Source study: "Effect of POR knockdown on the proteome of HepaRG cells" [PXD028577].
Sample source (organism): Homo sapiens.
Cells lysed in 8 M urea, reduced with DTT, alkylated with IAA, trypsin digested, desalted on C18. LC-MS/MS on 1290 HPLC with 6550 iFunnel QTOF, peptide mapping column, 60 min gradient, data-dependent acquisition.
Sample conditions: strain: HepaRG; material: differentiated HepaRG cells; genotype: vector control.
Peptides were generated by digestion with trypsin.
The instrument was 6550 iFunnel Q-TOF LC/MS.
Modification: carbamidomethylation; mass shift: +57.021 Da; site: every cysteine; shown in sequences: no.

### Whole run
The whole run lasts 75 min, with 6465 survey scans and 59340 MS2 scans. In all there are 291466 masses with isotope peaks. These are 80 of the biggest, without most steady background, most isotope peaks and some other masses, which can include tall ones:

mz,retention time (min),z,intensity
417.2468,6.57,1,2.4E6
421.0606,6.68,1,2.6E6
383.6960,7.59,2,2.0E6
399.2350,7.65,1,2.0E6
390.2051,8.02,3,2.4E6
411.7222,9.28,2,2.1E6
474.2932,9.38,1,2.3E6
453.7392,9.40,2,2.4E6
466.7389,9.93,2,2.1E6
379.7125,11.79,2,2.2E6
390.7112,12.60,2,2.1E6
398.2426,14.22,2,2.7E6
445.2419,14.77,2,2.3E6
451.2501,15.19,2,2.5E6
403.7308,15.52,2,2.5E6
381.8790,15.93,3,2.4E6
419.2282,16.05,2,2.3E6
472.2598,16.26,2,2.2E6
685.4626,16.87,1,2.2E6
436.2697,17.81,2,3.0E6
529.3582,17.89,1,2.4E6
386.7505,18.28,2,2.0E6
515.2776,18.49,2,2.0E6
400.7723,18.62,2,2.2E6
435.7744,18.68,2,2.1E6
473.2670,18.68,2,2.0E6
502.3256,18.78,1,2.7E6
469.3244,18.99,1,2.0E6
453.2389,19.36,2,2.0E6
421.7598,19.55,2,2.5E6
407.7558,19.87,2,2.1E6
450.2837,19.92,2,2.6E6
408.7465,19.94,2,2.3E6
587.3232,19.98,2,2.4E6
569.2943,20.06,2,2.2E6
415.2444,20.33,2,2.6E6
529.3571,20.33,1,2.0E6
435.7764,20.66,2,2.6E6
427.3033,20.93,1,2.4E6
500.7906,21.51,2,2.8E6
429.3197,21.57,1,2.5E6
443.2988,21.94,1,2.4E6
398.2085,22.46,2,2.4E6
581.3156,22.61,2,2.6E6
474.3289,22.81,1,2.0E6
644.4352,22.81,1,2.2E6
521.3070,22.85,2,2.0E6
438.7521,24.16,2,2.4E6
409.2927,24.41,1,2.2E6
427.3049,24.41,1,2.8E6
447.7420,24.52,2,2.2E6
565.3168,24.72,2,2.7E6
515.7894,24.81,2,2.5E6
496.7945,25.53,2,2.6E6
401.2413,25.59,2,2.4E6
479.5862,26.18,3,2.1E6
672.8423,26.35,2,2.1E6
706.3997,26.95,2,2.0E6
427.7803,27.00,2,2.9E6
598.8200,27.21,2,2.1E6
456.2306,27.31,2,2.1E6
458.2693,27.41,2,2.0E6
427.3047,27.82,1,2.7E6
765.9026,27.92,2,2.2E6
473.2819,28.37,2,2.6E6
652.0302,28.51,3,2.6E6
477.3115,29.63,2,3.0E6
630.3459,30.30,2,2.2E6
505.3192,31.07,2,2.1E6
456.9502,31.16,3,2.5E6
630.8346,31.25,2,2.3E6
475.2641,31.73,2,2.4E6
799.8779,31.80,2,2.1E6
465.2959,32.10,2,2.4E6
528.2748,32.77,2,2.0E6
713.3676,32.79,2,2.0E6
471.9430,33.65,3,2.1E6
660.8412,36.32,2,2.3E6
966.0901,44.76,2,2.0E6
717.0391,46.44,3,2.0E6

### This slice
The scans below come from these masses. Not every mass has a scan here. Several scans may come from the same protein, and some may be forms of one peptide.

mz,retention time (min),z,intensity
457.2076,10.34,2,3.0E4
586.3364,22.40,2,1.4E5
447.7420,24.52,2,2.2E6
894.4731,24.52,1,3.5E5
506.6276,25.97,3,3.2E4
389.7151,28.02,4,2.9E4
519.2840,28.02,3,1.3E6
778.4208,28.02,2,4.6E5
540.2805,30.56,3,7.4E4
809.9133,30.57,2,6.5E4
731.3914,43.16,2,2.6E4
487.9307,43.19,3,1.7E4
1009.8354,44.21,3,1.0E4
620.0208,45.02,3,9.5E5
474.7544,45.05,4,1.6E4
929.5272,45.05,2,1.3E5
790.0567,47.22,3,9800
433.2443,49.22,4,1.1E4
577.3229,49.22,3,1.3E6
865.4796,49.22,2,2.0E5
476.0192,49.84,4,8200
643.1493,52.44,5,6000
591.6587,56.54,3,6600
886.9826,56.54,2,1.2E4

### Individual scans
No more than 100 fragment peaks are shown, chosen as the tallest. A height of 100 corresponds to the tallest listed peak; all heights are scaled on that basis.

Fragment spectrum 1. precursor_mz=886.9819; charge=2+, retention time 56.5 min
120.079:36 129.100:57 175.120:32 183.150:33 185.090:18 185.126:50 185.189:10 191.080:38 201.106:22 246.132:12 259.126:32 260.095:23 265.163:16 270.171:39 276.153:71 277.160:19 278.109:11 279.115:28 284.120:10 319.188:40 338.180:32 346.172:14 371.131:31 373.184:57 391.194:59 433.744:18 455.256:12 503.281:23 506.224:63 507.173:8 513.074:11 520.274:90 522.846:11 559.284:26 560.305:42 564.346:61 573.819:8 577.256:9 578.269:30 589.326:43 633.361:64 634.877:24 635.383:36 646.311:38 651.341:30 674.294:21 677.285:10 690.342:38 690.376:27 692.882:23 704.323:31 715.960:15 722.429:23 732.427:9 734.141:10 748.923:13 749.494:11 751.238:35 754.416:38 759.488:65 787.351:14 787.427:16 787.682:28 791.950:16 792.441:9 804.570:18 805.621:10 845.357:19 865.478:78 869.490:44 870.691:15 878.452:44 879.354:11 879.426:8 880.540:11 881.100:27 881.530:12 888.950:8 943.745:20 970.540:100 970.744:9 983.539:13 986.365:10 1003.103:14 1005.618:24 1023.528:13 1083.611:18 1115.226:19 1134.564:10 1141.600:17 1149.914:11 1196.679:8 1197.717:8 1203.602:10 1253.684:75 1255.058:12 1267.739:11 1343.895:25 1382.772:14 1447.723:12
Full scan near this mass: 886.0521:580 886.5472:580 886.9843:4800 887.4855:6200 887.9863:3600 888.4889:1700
Annotated peaks: y2 +EK at 276.153 | y4 +PF at 520.274 | y5 +L at 633.361 | y6 +V at 732.427 | y7 +H at 869.490 | y8 +T at 970.540 | y9 +I at 1083.611 | y11 +AL at 1267.739 | y12 +D at 1382.772 | y14++ +SL at 791.950 | b1 +(+43.01)-F at 191.080 | b2 +S at 278.109 | b3 +L at 391.194 | b4 +D at 506.224 | b5 +A at 577.256 | b6 +L at 690.342 | b11 at 1253.684 | y1-H2O at 129.100 | y2-NH3 at 259.126 | b3-H2O at 373.184 | b9-H2O at 1023.528 | prec-NH3++ at 878.452 | int. THV at 338.180 | immonium F at 120.079
Sequence: (+43.01)-FSLDALITHVLPFEK [probable]
Protein: All-trans-retinol dehydrogenase [NAD(+)] ADH1B (ADH1B, P00325) (or a close relative)

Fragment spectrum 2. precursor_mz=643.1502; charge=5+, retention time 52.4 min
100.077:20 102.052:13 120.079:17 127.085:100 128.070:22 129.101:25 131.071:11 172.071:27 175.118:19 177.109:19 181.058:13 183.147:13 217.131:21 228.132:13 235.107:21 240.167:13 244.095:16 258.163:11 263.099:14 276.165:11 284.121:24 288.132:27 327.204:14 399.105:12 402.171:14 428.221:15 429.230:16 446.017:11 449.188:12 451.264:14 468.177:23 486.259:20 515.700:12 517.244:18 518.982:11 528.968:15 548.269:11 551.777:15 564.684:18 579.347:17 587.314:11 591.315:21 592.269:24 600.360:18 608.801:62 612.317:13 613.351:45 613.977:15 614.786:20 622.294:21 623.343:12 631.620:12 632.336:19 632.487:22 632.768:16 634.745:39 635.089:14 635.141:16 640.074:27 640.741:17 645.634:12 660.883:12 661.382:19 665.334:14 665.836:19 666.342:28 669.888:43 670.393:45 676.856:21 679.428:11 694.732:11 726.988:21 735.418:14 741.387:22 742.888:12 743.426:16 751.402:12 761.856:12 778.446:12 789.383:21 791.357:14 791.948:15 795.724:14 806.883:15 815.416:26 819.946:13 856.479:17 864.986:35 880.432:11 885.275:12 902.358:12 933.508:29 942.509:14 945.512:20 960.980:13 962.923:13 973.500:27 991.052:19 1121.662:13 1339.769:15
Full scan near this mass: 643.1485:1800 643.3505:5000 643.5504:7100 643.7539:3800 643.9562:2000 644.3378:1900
Annotated peaks: y4 at 428.221 | y9 at 973.500 | y10++ +E at 551.777 | y11++ +N at 608.801 | y12++ +I at 665.334 | y14++ +EK(+43.01) at 815.416 | b2 +KF at 276.165 | b5 +SLD at 591.315 | b11++ at 613.351 | b12++ +L at 669.888 | b14++ +PF at 791.948 | b15++ +E at 856.479 | y1-H2O at 129.101 | y7-H2O at 751.402 | y14-NH3++ at 806.883 | y15-NH3++ at 880.432 | b2-H2O at 258.163 | b12-H2O++ at 660.883 | b12-NH3++ at 661.382 | b16-NH3++ at 933.508 | int. ITHV at 451.264 | immonium F at 120.079 | y12++ iso1 at 665.836 | y12++ iso2 at 666.342 | b12++ iso1 at 670.393
Sequence: KFSLDALITHVLPFEK(+43.01)INEGFDLLHSGK [possible]
Protein: All-trans-retinol dehydrogenase [NAD(+)] ADH1B (ADH1B, P00325) (or a close relative), if the peptide is right

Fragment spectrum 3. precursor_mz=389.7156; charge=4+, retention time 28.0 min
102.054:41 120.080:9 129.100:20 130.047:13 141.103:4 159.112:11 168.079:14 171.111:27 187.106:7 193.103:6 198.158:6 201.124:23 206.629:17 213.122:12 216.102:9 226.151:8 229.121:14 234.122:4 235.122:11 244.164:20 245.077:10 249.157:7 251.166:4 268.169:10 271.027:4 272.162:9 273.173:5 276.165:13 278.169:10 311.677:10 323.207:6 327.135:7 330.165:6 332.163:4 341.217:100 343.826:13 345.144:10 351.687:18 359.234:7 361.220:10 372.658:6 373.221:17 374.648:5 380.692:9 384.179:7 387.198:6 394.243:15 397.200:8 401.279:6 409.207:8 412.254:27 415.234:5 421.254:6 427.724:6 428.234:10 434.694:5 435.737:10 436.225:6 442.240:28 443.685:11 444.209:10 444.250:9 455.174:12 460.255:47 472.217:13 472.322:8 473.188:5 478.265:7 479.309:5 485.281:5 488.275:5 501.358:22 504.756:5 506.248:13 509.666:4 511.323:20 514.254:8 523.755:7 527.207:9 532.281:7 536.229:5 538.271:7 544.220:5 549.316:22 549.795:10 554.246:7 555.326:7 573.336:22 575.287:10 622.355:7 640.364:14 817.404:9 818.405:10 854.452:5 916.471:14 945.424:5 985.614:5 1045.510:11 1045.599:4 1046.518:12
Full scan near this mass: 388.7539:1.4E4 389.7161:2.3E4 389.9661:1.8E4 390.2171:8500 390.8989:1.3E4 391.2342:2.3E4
Annotated peaks: y2 +PK at 244.164 | y3 +P at 341.217 | y3++ at 171.111 | y4 +A at 412.254 | y4++ at 206.629 | y5 +V at 511.323 | y6 +E at 640.364 | y8 +DV at 854.452 | y8++ at 427.724 | b2 +KP at 226.151 | b3 +F at 373.221 | b4 +S at 460.255 | b5 +I at 573.336 | b6++ +E at 351.687 | b7 +D at 817.404 | b7++ at 409.207 | b8 +V at 916.471 | b9 +E at 1045.510 | y1-H2O at 129.100 | y3-H2O at 323.207 | y4-H2O at 394.243 | y6-H2O at 622.355 | y6-H2O++ at 311.677 | y7-H2O++ at 361.220 | b4-H2O at 442.240 | b5-H2O at 555.326 | b5-H2O++ at 278.169 | b9-H2O++ at 514.254 | a2 at 198.158 | int. SIE at 330.165 | int. EDVE at 473.188 | immonium E at 102.054 | immonium F at 120.080 | b9 iso1 at 1046.518
Sequence: KPFSIEDVEVAPPK [confident]
Protein: All-trans-retinol dehydrogenase [NAD(+)] ADH1B (ADH1B, P00325)

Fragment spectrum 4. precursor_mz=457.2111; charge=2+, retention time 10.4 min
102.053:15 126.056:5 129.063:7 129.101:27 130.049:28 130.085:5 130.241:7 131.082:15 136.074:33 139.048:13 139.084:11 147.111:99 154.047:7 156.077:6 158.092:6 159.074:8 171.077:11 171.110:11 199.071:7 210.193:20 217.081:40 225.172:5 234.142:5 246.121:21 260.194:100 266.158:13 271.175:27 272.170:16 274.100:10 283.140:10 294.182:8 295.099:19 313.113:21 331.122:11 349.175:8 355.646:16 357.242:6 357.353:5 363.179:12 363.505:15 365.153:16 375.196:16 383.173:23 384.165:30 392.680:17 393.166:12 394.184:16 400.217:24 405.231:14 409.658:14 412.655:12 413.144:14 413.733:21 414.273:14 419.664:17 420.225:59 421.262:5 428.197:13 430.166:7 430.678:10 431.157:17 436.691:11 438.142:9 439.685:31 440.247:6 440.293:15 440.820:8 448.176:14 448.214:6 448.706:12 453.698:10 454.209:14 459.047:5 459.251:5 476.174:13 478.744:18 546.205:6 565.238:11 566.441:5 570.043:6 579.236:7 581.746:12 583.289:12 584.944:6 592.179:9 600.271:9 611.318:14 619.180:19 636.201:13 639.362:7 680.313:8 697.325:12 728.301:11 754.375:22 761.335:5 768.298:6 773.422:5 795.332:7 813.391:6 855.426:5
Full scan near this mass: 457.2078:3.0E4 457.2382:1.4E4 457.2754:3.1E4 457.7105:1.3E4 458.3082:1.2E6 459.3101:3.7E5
Annotated peaks: y1 +K at 147.111 | y2 +L at 260.194 | y3 +C at 420.225 | y4 +Y at 583.289 | y5 +N at 697.325 | y5++ at 349.175 | y6++ +S at 392.680 | b2 +ES at 217.081 | b3 +N at 331.122 | y1-H2O at 129.101 | y1-NH3 at 130.085 | y5-NH3 at 680.313 | y6-NH3++ at 384.165 | b2-H2O at 199.071 | b3-H2O at 313.113 | b4-H2O at 476.174 | b5-H2O at 636.201 | a1 at 102.053 | int. NYC at 438.142 | immonium Y at 136.074
Sequence: ESNYCLK [probable]
Protein: All-trans-retinol dehydrogenase [NAD(+)] ADH1B (ADH1B, P00325) (or a close relative)

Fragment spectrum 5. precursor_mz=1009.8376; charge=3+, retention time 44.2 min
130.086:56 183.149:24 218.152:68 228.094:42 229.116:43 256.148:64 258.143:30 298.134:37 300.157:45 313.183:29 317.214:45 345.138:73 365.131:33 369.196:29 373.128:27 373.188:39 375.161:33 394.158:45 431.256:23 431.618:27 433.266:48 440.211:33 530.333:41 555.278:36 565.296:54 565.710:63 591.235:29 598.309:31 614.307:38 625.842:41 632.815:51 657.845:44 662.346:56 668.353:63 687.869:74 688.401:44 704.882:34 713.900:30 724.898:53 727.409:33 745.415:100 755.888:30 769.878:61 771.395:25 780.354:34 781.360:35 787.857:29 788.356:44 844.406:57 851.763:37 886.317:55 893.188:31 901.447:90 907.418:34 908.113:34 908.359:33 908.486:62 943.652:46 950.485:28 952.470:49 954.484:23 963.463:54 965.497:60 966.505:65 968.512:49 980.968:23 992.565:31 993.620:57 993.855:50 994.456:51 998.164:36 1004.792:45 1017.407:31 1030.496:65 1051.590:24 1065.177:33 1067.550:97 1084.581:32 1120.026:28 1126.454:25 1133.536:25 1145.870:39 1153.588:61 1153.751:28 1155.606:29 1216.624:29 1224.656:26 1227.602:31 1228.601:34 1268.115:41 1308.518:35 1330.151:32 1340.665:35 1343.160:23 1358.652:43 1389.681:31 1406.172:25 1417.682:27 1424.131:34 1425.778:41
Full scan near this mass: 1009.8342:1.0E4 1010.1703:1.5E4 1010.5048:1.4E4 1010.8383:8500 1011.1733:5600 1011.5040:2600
Annotated peaks: y2 +AK at 218.152 | y3 +V at 317.214 | y4 +N at 431.256 | y5 +V at 530.333 | y7 +SA at 688.401 | y8 +G at 745.415 | y9 +Y at 908.486 | y10 +G at 965.497 | y12 +ST at 1153.588 | y16++ at 787.857 | y17++ +I at 844.406 | y19++ +CL at 980.968 | y20++ +V at 1030.496 | b2 +ID at 229.116 | b3 +A at 300.157 | b6 +ASP at 555.278 | b7 +L at 668.353 | b9 +EK(+43.01) at 968.512 | b11 +VC at 1227.602 | b11++ at 614.307 | b12 +L at 1340.665 | b14++ +IG at 755.888 | y1-NH3 at 130.086 | y8-H2O at 727.409 | y23-NH3++ at 1228.601 | b5-H2O at 440.211 | b9-H2O at 950.485 | b12-NH3++ at 662.346 | b21-NH3++ at 1133.536 | int. SAV at 258.143 | int. DAAS at 345.138 | int. VCL at 373.188 | y16++ iso1 at 788.356 | y10 iso1 at 966.505
Sequence: IDAASPLEK(+43.01)VCLIGCGFSTGYGSAVNVAK [probable]
Protein: All-trans-retinol dehydrogenase [NAD(+)] ADH1B (ADH1B, P00325) (or a close relative)

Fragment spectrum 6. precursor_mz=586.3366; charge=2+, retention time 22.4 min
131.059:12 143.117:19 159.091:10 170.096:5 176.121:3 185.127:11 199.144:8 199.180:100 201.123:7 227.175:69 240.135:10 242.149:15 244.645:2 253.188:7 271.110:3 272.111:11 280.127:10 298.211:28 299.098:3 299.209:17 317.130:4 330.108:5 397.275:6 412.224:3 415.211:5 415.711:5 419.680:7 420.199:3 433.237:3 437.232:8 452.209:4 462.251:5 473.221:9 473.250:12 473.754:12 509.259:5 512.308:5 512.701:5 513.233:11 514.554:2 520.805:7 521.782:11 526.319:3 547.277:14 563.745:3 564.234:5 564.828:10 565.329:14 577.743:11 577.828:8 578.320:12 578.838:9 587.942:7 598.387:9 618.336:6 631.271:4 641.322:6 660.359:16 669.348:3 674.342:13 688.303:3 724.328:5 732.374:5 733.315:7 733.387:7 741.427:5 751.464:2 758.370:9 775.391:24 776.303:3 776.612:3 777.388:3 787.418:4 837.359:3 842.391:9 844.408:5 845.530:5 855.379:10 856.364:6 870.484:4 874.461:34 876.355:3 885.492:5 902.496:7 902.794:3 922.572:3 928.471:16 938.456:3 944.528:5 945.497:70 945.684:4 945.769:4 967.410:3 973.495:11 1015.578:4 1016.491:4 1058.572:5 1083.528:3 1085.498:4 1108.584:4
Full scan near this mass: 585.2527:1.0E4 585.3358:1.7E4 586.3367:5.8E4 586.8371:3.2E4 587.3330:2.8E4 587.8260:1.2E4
Annotated peaks: y3 +KDK(+43.01) at 433.237 | y4 +N at 547.277 | y5 +I at 660.359 | y6 +D at 775.391 | y7 +V at 874.461 | y8 +A at 945.497 | y8++ at 473.250 | y9 +I at 1058.572 | b2 +II at 227.175 | b3 +A at 298.211 | b4 +V at 397.275 | b5 +D at 512.308 | y6-NH3 at 758.370 | y8-NH3 at 928.471 | a2 at 199.180 | prec-NH3++ at 577.828 | int. IA at 185.127 | y8++ iso1 at 473.754
Sequence: IIAVDINKDK(+43.01) [possible] / IIAVDINK(+43.01)DK [unlikely]
The site of the modification is ambiguous.
Protein: All-trans-retinol dehydrogenase [NAD(+)] ADH1B (ADH1B, P00325) (or a close relative)

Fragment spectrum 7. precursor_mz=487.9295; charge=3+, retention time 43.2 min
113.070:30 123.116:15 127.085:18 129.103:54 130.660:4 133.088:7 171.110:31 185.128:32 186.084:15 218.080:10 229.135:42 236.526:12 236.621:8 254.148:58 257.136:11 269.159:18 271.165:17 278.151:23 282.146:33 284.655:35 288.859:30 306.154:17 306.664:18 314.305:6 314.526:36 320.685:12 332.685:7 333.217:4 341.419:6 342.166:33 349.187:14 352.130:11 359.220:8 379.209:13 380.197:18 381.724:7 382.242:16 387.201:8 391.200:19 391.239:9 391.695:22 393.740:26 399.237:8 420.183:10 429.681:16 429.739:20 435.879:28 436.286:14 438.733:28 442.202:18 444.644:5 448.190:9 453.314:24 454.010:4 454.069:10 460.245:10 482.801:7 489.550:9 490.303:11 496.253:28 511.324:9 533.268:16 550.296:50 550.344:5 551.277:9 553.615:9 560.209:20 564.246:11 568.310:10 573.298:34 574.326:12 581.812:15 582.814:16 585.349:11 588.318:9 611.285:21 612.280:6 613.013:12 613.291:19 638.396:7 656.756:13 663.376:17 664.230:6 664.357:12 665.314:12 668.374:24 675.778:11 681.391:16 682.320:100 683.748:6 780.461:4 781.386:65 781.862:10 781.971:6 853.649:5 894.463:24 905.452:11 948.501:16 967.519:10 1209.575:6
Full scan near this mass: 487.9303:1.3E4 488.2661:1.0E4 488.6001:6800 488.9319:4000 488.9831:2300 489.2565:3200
Annotated peaks: y3 +MAK at 349.187 | y4 +F at 496.253 | y5 +D at 611.285 | y6 +A at 682.320 | y7 +V at 781.386 | y7++ at 391.200 | y8 +L at 894.463 | y10++ +PK(+43.01) at 581.812 | b5 at 568.310 | b5++ at 284.655 | b6 +L at 681.391 | b7 +V at 780.461 | y1-H2O at 129.103 | y8-H2O++ at 438.733 | y10-NH3++ at 573.298 | b3-H2O at 282.146 | b5-H2O at 550.296 | b5-NH3 at 551.277 | b6-H2O at 663.376 | b6-NH3 at 664.357 | b6-NH3++ at 332.685 | b7-H2O++ at 381.724 | b9-H2O at 948.501 | int. IPK(+43.01) at 382.242
Sequence: EGIPK(+43.01)LVADFMAK [probable]
Protein: All-trans-retinol dehydrogenase [NAD(+)] ADH1B (ADH1B, P00325)

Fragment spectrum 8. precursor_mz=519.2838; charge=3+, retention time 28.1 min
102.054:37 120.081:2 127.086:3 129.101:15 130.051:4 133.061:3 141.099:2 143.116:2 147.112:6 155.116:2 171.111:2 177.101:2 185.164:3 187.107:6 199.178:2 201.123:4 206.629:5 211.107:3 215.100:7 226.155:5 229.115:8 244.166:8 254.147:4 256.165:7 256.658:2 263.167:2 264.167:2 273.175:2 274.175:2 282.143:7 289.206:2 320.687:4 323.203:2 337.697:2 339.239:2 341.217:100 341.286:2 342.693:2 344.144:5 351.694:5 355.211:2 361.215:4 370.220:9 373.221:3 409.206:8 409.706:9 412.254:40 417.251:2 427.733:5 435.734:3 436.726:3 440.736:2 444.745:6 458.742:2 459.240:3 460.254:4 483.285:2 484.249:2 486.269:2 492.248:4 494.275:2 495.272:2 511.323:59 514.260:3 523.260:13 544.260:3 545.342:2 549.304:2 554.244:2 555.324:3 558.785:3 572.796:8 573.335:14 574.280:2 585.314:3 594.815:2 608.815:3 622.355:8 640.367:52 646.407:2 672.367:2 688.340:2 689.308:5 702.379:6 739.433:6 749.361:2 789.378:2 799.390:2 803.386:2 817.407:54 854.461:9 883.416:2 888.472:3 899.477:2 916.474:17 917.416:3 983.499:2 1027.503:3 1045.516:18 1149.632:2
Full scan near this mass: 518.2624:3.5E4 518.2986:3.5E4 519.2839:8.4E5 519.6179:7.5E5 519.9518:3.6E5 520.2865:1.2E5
The same neutral mass as scan 3, in a different charge state and at about the same time. Shared peaks include that scan's y3, y3++, y4, y4++, y5, y6, y8 and y8++.
Annotated peaks: y1 +K at 147.112 | y2 +P at 244.166 | y3 +P at 341.217 | y3++ at 171.111 | y4 +A at 412.254 | y4++ at 206.629 | y5 +V at 511.323 | y5++ at 256.165 | y6 +E at 640.367 | y6++ at 320.687 | y7 +V at 739.433 | y7++ at 370.220 | y8 +D at 854.461 | y8++ at 427.733 | y9 +E at 983.499 | y9++ at 492.248 | b2 +KP at 226.155 | b3 +F at 373.221 | b4 +S at 460.254 | b5 +I at 573.335 | b6 +E at 702.379 | b6++ at 351.694 | b7 +D at 817.407 | b7++ at 409.206 | b8 +V at 916.474 | b8++ at 458.742 | b9 +E at 1045.516 | b9++ at 523.260 | b10++ +V at 572.796 | y1-H2O at 129.101 | y6-H2O at 622.355 | y7-H2O++ at 361.215 | b3-H2O at 355.211 | b5-H2O at 555.324 | b6-H2O++ at 342.693 | b7-H2O at 799.390 | b9-H2O at 1027.503 | b9-H2O++ at 514.260 | a5 at 545.342 | int. DV-CO at 187.107 | int. SI at 201.123 | int. DV at 215.100 | int. EDV at 344.144 | int. PFSIED at 689.308 | immonium E at 102.054 | immonium F at 120.081 | b7++ iso1 at 409.706
Sequence: KPFSIEDVEVAPPK [confident]
Protein: All-trans-retinol dehydrogenase [NAD(+)] ADH1B (ADH1B, P00325)

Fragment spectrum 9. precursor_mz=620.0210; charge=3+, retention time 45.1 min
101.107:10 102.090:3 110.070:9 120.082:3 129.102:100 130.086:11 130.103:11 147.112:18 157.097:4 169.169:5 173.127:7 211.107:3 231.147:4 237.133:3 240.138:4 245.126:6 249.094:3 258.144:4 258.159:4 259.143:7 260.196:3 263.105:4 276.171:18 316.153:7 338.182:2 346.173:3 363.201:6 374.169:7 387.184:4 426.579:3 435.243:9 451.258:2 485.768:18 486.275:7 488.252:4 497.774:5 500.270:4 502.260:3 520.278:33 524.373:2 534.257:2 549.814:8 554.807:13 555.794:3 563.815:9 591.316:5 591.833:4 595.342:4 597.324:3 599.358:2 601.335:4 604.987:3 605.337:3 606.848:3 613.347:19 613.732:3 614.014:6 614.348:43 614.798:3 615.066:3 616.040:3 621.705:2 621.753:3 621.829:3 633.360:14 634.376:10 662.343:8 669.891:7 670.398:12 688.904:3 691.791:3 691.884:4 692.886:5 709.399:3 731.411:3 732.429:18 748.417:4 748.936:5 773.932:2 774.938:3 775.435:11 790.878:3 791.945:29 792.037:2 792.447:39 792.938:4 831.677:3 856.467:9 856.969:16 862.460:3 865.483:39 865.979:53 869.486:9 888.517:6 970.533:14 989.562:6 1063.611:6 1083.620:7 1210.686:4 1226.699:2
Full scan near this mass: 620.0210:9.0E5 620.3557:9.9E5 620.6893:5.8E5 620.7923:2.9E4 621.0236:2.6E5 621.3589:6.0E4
Compared with scan 1, the neutral mass is about 85.09 Da heavier. Recurring here: that scan's y4, y5, y6, y7, y8 and y9. Moved by the same mass: scan 1's b1 to 276.171 (b2 here), b2 to 363.201 (b3 here), b4 to 591.316 (b5 here), b5 to 662.343 (b6 here), b6 to 775.435 (b7 here).
Annotated peaks: y1 +K at 147.112 | y4 +PFE at 520.278 | y5 +L at 633.360 | y6 +V at 732.429 | y7 +H at 869.486 | y7++ at 435.243 | y8 +T at 970.533 | y8++ at 485.768 | y9 +I at 1083.620 | y11++ +AL at 634.376 | y12++ +D at 691.884 | y13++ +L at 748.417 | y15++ +FS at 865.483 | b2 +KF at 276.171 | b3 +S at 363.201 | b5 +LD at 591.316 | b6 +A at 662.343 | b7 +L at 775.435 | b8 +I at 888.517 | b9 +T at 989.562 | b10++ +H at 563.815 | b11++ +V at 613.347 | b12++ +L at 669.891 | b14++ +PF at 791.945 | b15++ +E at 856.467 | y1-H2O at 129.102 | y1-NH3 at 130.086 | y2-H2O at 258.144 | y4-H2O at 502.260 | y15-NH3++ at 856.969 | b2-H2O at 258.159 | b2-NH3 at 259.143 | b3-NH3 at 346.173 | b9-H2O++ at 486.275 | b10-H2O++ at 554.807 | a1 at 101.107 | prec-H2O+++ at 614.014 | prec-NH3+++ at 614.348 | int. HV at 237.133 | int. PF at 245.126 | int. THV at 338.182 | int. PFE at 374.169 | int. SLDA at 387.184 | immonium H at 110.070 | immonium F at 120.082 | y1-H2O iso1 at 130.103 | b12++ iso1 at 670.398 | b14++ iso1 at 792.447 | y15++ iso1 at 865.979
Sequence: KFSLDALITHVLPFEK [confident]
Protein: All-trans-retinol dehydrogenase [NAD(+)] ADH1B (ADH1B, P00325) (or a close relative)

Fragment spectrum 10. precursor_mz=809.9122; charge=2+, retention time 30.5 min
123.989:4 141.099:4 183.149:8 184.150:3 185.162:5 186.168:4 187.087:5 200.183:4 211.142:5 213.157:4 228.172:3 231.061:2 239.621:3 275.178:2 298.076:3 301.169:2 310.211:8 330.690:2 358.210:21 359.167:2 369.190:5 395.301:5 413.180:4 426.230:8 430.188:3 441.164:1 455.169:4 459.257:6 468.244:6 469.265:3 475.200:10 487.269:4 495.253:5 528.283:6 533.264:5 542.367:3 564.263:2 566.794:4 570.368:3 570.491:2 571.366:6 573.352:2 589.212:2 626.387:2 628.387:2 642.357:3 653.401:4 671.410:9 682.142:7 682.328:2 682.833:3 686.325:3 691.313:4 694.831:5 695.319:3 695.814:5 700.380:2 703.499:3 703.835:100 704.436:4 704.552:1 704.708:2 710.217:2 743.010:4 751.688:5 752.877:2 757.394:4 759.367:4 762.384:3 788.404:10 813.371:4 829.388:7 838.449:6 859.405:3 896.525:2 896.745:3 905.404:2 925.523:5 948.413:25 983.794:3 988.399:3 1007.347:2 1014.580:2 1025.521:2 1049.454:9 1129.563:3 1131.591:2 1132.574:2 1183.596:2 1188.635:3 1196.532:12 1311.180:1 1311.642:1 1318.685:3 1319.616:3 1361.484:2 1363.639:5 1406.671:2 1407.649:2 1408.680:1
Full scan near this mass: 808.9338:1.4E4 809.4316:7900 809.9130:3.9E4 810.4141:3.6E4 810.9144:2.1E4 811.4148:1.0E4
Annotated peaks: y7 at 948.413 | y8 +T at 1049.454 | y9 +F at 1196.532 | y11 +PL at 1406.671 | y11++ at 703.835 | b2 +VI at 213.157 | b3 +P at 310.211 | b5 +LF at 570.368 | b6 +T at 671.410 | b8 +PQ at 896.525 | y11-H2O++ at 694.831 | y11-NH3++ at 695.319 | b6-H2O at 653.401 | a2 at 185.162 | a5 at 542.367 | int. PLF at 358.210 | int. PLFT at 459.257 | y11-NH3++ iso1 at 695.814
Sequence: VIPLFTPQCGK(+43.01)CR [probable]
Protein: All-trans-retinol dehydrogenase [NAD(+)] ADH1B (ADH1B, P00325) (or a close relative)

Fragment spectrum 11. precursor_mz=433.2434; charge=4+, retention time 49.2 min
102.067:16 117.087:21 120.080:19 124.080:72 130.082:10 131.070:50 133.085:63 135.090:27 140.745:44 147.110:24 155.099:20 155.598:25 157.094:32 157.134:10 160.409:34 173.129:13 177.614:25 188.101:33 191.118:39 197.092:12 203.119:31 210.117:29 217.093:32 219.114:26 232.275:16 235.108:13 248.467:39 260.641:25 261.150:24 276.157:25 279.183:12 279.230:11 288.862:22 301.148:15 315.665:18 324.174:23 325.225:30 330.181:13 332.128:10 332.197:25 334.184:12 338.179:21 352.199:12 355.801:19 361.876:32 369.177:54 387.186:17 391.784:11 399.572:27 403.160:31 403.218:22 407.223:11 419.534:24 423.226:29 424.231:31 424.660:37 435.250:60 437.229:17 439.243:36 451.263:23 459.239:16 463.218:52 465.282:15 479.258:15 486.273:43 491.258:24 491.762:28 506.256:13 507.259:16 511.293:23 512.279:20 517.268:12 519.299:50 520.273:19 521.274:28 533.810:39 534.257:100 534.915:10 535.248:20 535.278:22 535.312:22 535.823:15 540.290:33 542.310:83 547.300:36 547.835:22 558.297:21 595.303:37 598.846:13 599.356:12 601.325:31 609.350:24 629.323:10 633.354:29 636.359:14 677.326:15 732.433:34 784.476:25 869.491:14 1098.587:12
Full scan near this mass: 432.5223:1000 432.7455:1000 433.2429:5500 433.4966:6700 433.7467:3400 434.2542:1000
Relative to scan 1, this peptide measures about 43.00 Da lighter. Shared peaks include that scan's y2, y4, y5, y6 and y7. Shifted by that mass: that scan's b2 to 235.108, b4 to 463.218, b5 to 534.257.
Annotated peaks: y2 +EK at 276.157 | y3 +F at 423.226 | y4 +P at 520.273 | y4++ at 260.641 | y5 +L at 633.354 | y6 +V at 732.433 | y7 +H at 869.491 | y7++ at 435.250 | y9++ +IT at 542.310 | y9+++ at 361.876 | y10++ +L at 598.846 | y10+++ at 399.572 | b2 +FS at 235.108 | b4 +LD at 463.218 | b5 +A at 534.257 | y9-NH3++ at 533.810 | b3-H2O at 330.181 | b6-H2O at 629.323 | b10-H2O++ at 540.290 | a5 at 506.256 | int. ITH-H2O at 334.184 | int. THV at 338.179 | int. ITH at 352.199 | int. SLDA at 387.186 | int. ITHV at 451.263 | int. LITH at 465.282 | immonium F at 120.080
Sequence: FSLDALITHVLPFEK [confident]
Protein: All-trans-retinol dehydrogenase [NAD(+)] ADH1B (ADH1B, P00325) (or a close relative)

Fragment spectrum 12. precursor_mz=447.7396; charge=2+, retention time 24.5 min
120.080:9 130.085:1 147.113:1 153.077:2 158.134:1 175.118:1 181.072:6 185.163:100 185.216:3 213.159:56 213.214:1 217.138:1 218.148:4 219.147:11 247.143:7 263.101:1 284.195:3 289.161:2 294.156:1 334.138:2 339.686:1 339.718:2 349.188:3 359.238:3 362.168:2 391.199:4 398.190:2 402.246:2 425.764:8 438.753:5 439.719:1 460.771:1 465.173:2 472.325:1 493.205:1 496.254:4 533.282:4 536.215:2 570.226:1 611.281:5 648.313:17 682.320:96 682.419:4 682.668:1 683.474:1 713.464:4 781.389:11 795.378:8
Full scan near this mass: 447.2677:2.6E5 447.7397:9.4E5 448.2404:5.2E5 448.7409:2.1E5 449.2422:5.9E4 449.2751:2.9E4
Compared with scan 7, the neutral mass is about 567.30 Da lighter. The peaks in common include that scan's y3, y4, y5, y6, y7 and y7++. Shifted by that mass: that scan's b7 to 213.159 (b2 here).
Annotated peaks: y1 +K at 147.113 | y2 +A at 218.148 | y3 +M at 349.188 | y4 +F at 496.254 | y5 +D at 611.281 | y6 +A at 682.320 | y7 +V at 781.389 | y7++ at 391.199 | b2 +LV at 213.159 | b3 +A at 284.195 | y1-NH3 at 130.085 | a2 at 185.163 | int. DF at 263.101 | int. ADF at 334.138 | immonium F at 120.080
Sequence: LVADFMAK [confident]
Protein: All-trans-retinol dehydrogenase [NAD(+)] ADH1B (ADH1B, P00325) (or a close relative)
Likely interfering peptide: VFDMLNR (2+, m/z 447.73): y1 at 175.118 | b2 at 247.143 | y2 at 289.161 | b3 at 362.168 | y3 at 402.246 | b4 at 493.205 | y4 at 533.282 | y5 at 648.313 | y6 at 795.378

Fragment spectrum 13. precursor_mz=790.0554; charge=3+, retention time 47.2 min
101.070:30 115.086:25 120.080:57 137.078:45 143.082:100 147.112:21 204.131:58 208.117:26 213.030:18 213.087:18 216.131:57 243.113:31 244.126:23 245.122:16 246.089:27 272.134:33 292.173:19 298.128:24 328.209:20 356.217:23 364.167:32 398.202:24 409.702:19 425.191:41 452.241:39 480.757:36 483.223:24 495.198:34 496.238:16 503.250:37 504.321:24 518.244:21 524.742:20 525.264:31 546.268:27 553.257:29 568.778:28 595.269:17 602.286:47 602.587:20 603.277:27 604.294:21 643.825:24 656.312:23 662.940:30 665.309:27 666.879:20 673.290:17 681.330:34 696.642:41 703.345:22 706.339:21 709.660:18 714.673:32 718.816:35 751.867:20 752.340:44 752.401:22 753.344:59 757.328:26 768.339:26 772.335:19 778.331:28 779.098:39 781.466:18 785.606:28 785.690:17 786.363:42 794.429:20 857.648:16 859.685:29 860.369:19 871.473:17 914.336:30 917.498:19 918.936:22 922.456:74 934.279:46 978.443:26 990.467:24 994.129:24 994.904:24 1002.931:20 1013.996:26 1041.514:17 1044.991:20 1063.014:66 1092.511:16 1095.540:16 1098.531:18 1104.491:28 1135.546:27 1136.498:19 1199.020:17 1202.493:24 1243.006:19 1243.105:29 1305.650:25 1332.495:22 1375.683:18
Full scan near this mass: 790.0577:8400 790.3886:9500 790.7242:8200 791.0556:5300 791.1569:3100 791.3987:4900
Annotated peaks: y1 +K at 147.112 | y3 +GC at 364.167 | y4 +M at 495.198 | y6 +AV at 665.309 | y7 +S at 752.340 | y9 +GL at 922.456 | y12 +GGV at 1135.546 | y14 +GL at 1305.650 | y22++ at 1063.014 | b1 +(+43.01)-V at 143.082 | b2 +T at 244.126 | b4 +PG at 398.202 | a1 at 115.086 | a2 at 216.131 | immonium F at 120.080
Sequence: (+43.01)-VTPGSTCAVFGLGGVGLSAVMGCK [possible]
Protein: All-trans-retinol dehydrogenase [NAD(+)] ADH1B (ADH1B, P00325) (or a close relative), if the peptide is right

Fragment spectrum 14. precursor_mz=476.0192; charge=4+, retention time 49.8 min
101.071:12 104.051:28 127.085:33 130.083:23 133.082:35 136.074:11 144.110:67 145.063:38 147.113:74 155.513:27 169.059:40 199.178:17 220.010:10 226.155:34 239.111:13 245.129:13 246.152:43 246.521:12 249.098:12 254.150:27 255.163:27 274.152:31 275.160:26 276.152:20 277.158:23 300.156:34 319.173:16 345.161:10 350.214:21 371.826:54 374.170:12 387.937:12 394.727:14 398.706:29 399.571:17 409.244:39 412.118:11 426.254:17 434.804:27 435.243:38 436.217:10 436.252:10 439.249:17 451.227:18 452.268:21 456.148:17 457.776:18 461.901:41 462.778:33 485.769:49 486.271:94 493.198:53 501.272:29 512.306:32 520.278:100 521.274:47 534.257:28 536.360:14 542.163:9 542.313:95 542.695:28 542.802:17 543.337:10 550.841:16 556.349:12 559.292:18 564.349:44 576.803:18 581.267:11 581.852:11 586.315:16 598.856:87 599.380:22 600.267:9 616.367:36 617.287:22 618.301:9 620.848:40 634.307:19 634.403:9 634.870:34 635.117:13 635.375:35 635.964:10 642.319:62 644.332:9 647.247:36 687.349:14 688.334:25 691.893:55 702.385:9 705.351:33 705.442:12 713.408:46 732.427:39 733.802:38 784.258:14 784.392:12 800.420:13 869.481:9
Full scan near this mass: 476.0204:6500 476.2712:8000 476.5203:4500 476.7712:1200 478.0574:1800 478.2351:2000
Compared with scan 9, the neutral mass is about 43.01 Da heavier. The peaks in common include scan 9's y1, y4, y6, y7, y7++, y8++ and y12++. Moved by the same mass: that scan's b2 to 319.173, b6 to 705.351.
Annotated peaks: y1 +K at 147.113 | y2 +E at 276.152 | y4 +PF at 520.278 | y6 +VL at 732.427 | y7 +H at 869.481 | y7++ at 435.243 | y8++ +T at 485.769 | y9++ +I at 542.313 | y10++ +L at 598.856 | y10+++ at 399.571 | y12++ +DA at 691.893 | b2 +K(+43.01)F at 319.173 | b5 +SLD at 634.307 | b6 +A at 705.351 | b5-NH3 at 617.287 | b6-H2O at 687.349 | b6-NH3 at 688.334 | b7-H2O at 800.420 | b10-NH3++ at 576.803 | a1 at 144.110 | int. LDA at 300.156 | int. HVL at 350.214 | int. PFE at 374.170
Sequence: K(+43.01)FSLDALITHVLPFEK [possible] / (+43.01)-KFSLDALITHVLPFEK [unlikely]
The site of the modification is ambiguous.
Protein: All-trans-retinol dehydrogenase [NAD(+)] ADH1B (ADH1B, P00325) (or a close relative)

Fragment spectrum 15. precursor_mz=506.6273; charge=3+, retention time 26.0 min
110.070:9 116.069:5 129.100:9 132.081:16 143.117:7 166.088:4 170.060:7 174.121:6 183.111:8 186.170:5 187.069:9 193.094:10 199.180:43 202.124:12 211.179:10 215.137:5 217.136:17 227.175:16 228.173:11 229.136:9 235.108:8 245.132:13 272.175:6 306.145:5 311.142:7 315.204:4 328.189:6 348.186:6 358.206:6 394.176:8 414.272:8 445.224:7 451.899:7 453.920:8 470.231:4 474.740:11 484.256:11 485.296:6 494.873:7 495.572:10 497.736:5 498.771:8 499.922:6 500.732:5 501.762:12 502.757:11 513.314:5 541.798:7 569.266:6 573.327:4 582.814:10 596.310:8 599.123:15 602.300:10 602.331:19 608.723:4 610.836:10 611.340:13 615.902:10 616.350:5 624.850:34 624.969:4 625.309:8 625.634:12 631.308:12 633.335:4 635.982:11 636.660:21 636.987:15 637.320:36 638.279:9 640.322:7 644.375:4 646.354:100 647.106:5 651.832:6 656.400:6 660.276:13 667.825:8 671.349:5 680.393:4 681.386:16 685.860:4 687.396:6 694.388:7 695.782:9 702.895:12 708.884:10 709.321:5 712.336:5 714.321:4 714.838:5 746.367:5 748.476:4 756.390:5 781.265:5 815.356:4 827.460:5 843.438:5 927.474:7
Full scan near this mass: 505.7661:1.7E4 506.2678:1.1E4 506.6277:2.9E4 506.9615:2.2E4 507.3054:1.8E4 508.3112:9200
Annotated peaks: none
Sequence: unknown

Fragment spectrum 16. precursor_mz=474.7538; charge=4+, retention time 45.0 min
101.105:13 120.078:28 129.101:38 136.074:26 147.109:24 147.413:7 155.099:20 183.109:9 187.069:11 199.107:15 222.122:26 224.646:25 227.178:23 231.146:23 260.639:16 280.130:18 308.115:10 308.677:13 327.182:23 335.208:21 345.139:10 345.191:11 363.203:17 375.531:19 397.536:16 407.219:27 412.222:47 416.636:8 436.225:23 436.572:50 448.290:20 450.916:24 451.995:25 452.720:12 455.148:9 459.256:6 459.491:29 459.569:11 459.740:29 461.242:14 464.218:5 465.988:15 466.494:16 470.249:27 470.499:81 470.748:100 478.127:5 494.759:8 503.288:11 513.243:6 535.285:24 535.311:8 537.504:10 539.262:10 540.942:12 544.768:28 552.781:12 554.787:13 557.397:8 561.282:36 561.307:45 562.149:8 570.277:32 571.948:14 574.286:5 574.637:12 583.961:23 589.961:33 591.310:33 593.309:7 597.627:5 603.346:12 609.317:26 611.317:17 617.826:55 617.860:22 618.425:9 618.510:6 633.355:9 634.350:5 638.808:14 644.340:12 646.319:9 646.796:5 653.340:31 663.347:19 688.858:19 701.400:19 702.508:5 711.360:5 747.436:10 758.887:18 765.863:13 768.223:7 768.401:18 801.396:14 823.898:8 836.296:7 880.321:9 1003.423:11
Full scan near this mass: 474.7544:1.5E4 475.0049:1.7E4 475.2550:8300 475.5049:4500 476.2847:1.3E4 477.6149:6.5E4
Annotated peaks: none
Sequence: no peptide assigned

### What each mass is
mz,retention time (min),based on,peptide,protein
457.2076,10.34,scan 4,ESNYCLK,ADH1B (or a close relative)
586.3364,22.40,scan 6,IIAVDINKDK(+43.01) (site uncertain),ADH1B (or a close relative)
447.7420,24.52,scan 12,LVADFMAK,ADH1B (or a close relative)
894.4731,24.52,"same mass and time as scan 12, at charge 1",LVADFMAK,ADH1B (or a close relative)
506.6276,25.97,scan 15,unassigned,-
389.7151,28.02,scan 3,KPFSIEDVEVAPPK,ADH1B
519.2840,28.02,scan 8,KPFSIEDVEVAPPK,ADH1B
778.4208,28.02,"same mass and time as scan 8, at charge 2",KPFSIEDVEVAPPK,ADH1B
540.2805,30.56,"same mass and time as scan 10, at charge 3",VIPLFTPQCGK(+43.01)CR,ADH1B (or a close relative)
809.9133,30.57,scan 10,VIPLFTPQCGK(+43.01)CR,ADH1B (or a close relative)
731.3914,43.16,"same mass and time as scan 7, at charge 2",EGIPK(+43.01)LVADFMAK,ADH1B
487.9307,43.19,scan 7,EGIPK(+43.01)LVADFMAK,ADH1B
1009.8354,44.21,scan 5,IDAASPLEK(+43.01)VCLIGCGFSTGYGSAVNVAK,ADH1B (or a close relative)
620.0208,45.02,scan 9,KFSLDALITHVLPFEK,ADH1B (or a close relative)
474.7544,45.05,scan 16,unassigned,-
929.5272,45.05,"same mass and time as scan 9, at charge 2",KFSLDALITHVLPFEK,ADH1B (or a close relative)
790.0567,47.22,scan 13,(+43.01)-VTPGSTCAVFGLGGVGLSAVMGCK (only a guess),"ADH1B (or a close relative), if the peptide is right"
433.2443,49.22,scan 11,FSLDALITHVLPFEK,ADH1B (or a close relative)
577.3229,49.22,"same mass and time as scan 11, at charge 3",FSLDALITHVLPFEK,ADH1B (or a close relative)
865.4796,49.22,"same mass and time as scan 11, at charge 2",FSLDALITHVLPFEK,ADH1B (or a close relative)
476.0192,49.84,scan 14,K(+43.01)FSLDALITHVLPFEK (site uncertain),ADH1B (or a close relative)
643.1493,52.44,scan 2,KFSLDALITHVLPFEK(+43.01)INEGFDLLHSGK (only a guess),"ADH1B (or a close relative), if the peptide is right"
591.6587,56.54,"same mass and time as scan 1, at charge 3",(+43.01)-FSLDALITHVLPFEK,ADH1B (or a close relative)
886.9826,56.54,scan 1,(+43.01)-FSLDALITHVLPFEK,ADH1B (or a close relative)

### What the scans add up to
- Scans 1, 3, 4, 5, 6, 7, 8, 9, 10, 11, 12 and 14: 9 peptides of All-trans-retinol dehydrogenase [NAD(+)] ADH1B (ADH1B, P00325). These scans cover residues 20-33, 90-102, 108-114, 161-189, 220-229 and 327-355 of its 375 residues. 7 of the peptides could also come from a close relative. Scans 2 and 13 may belong here too.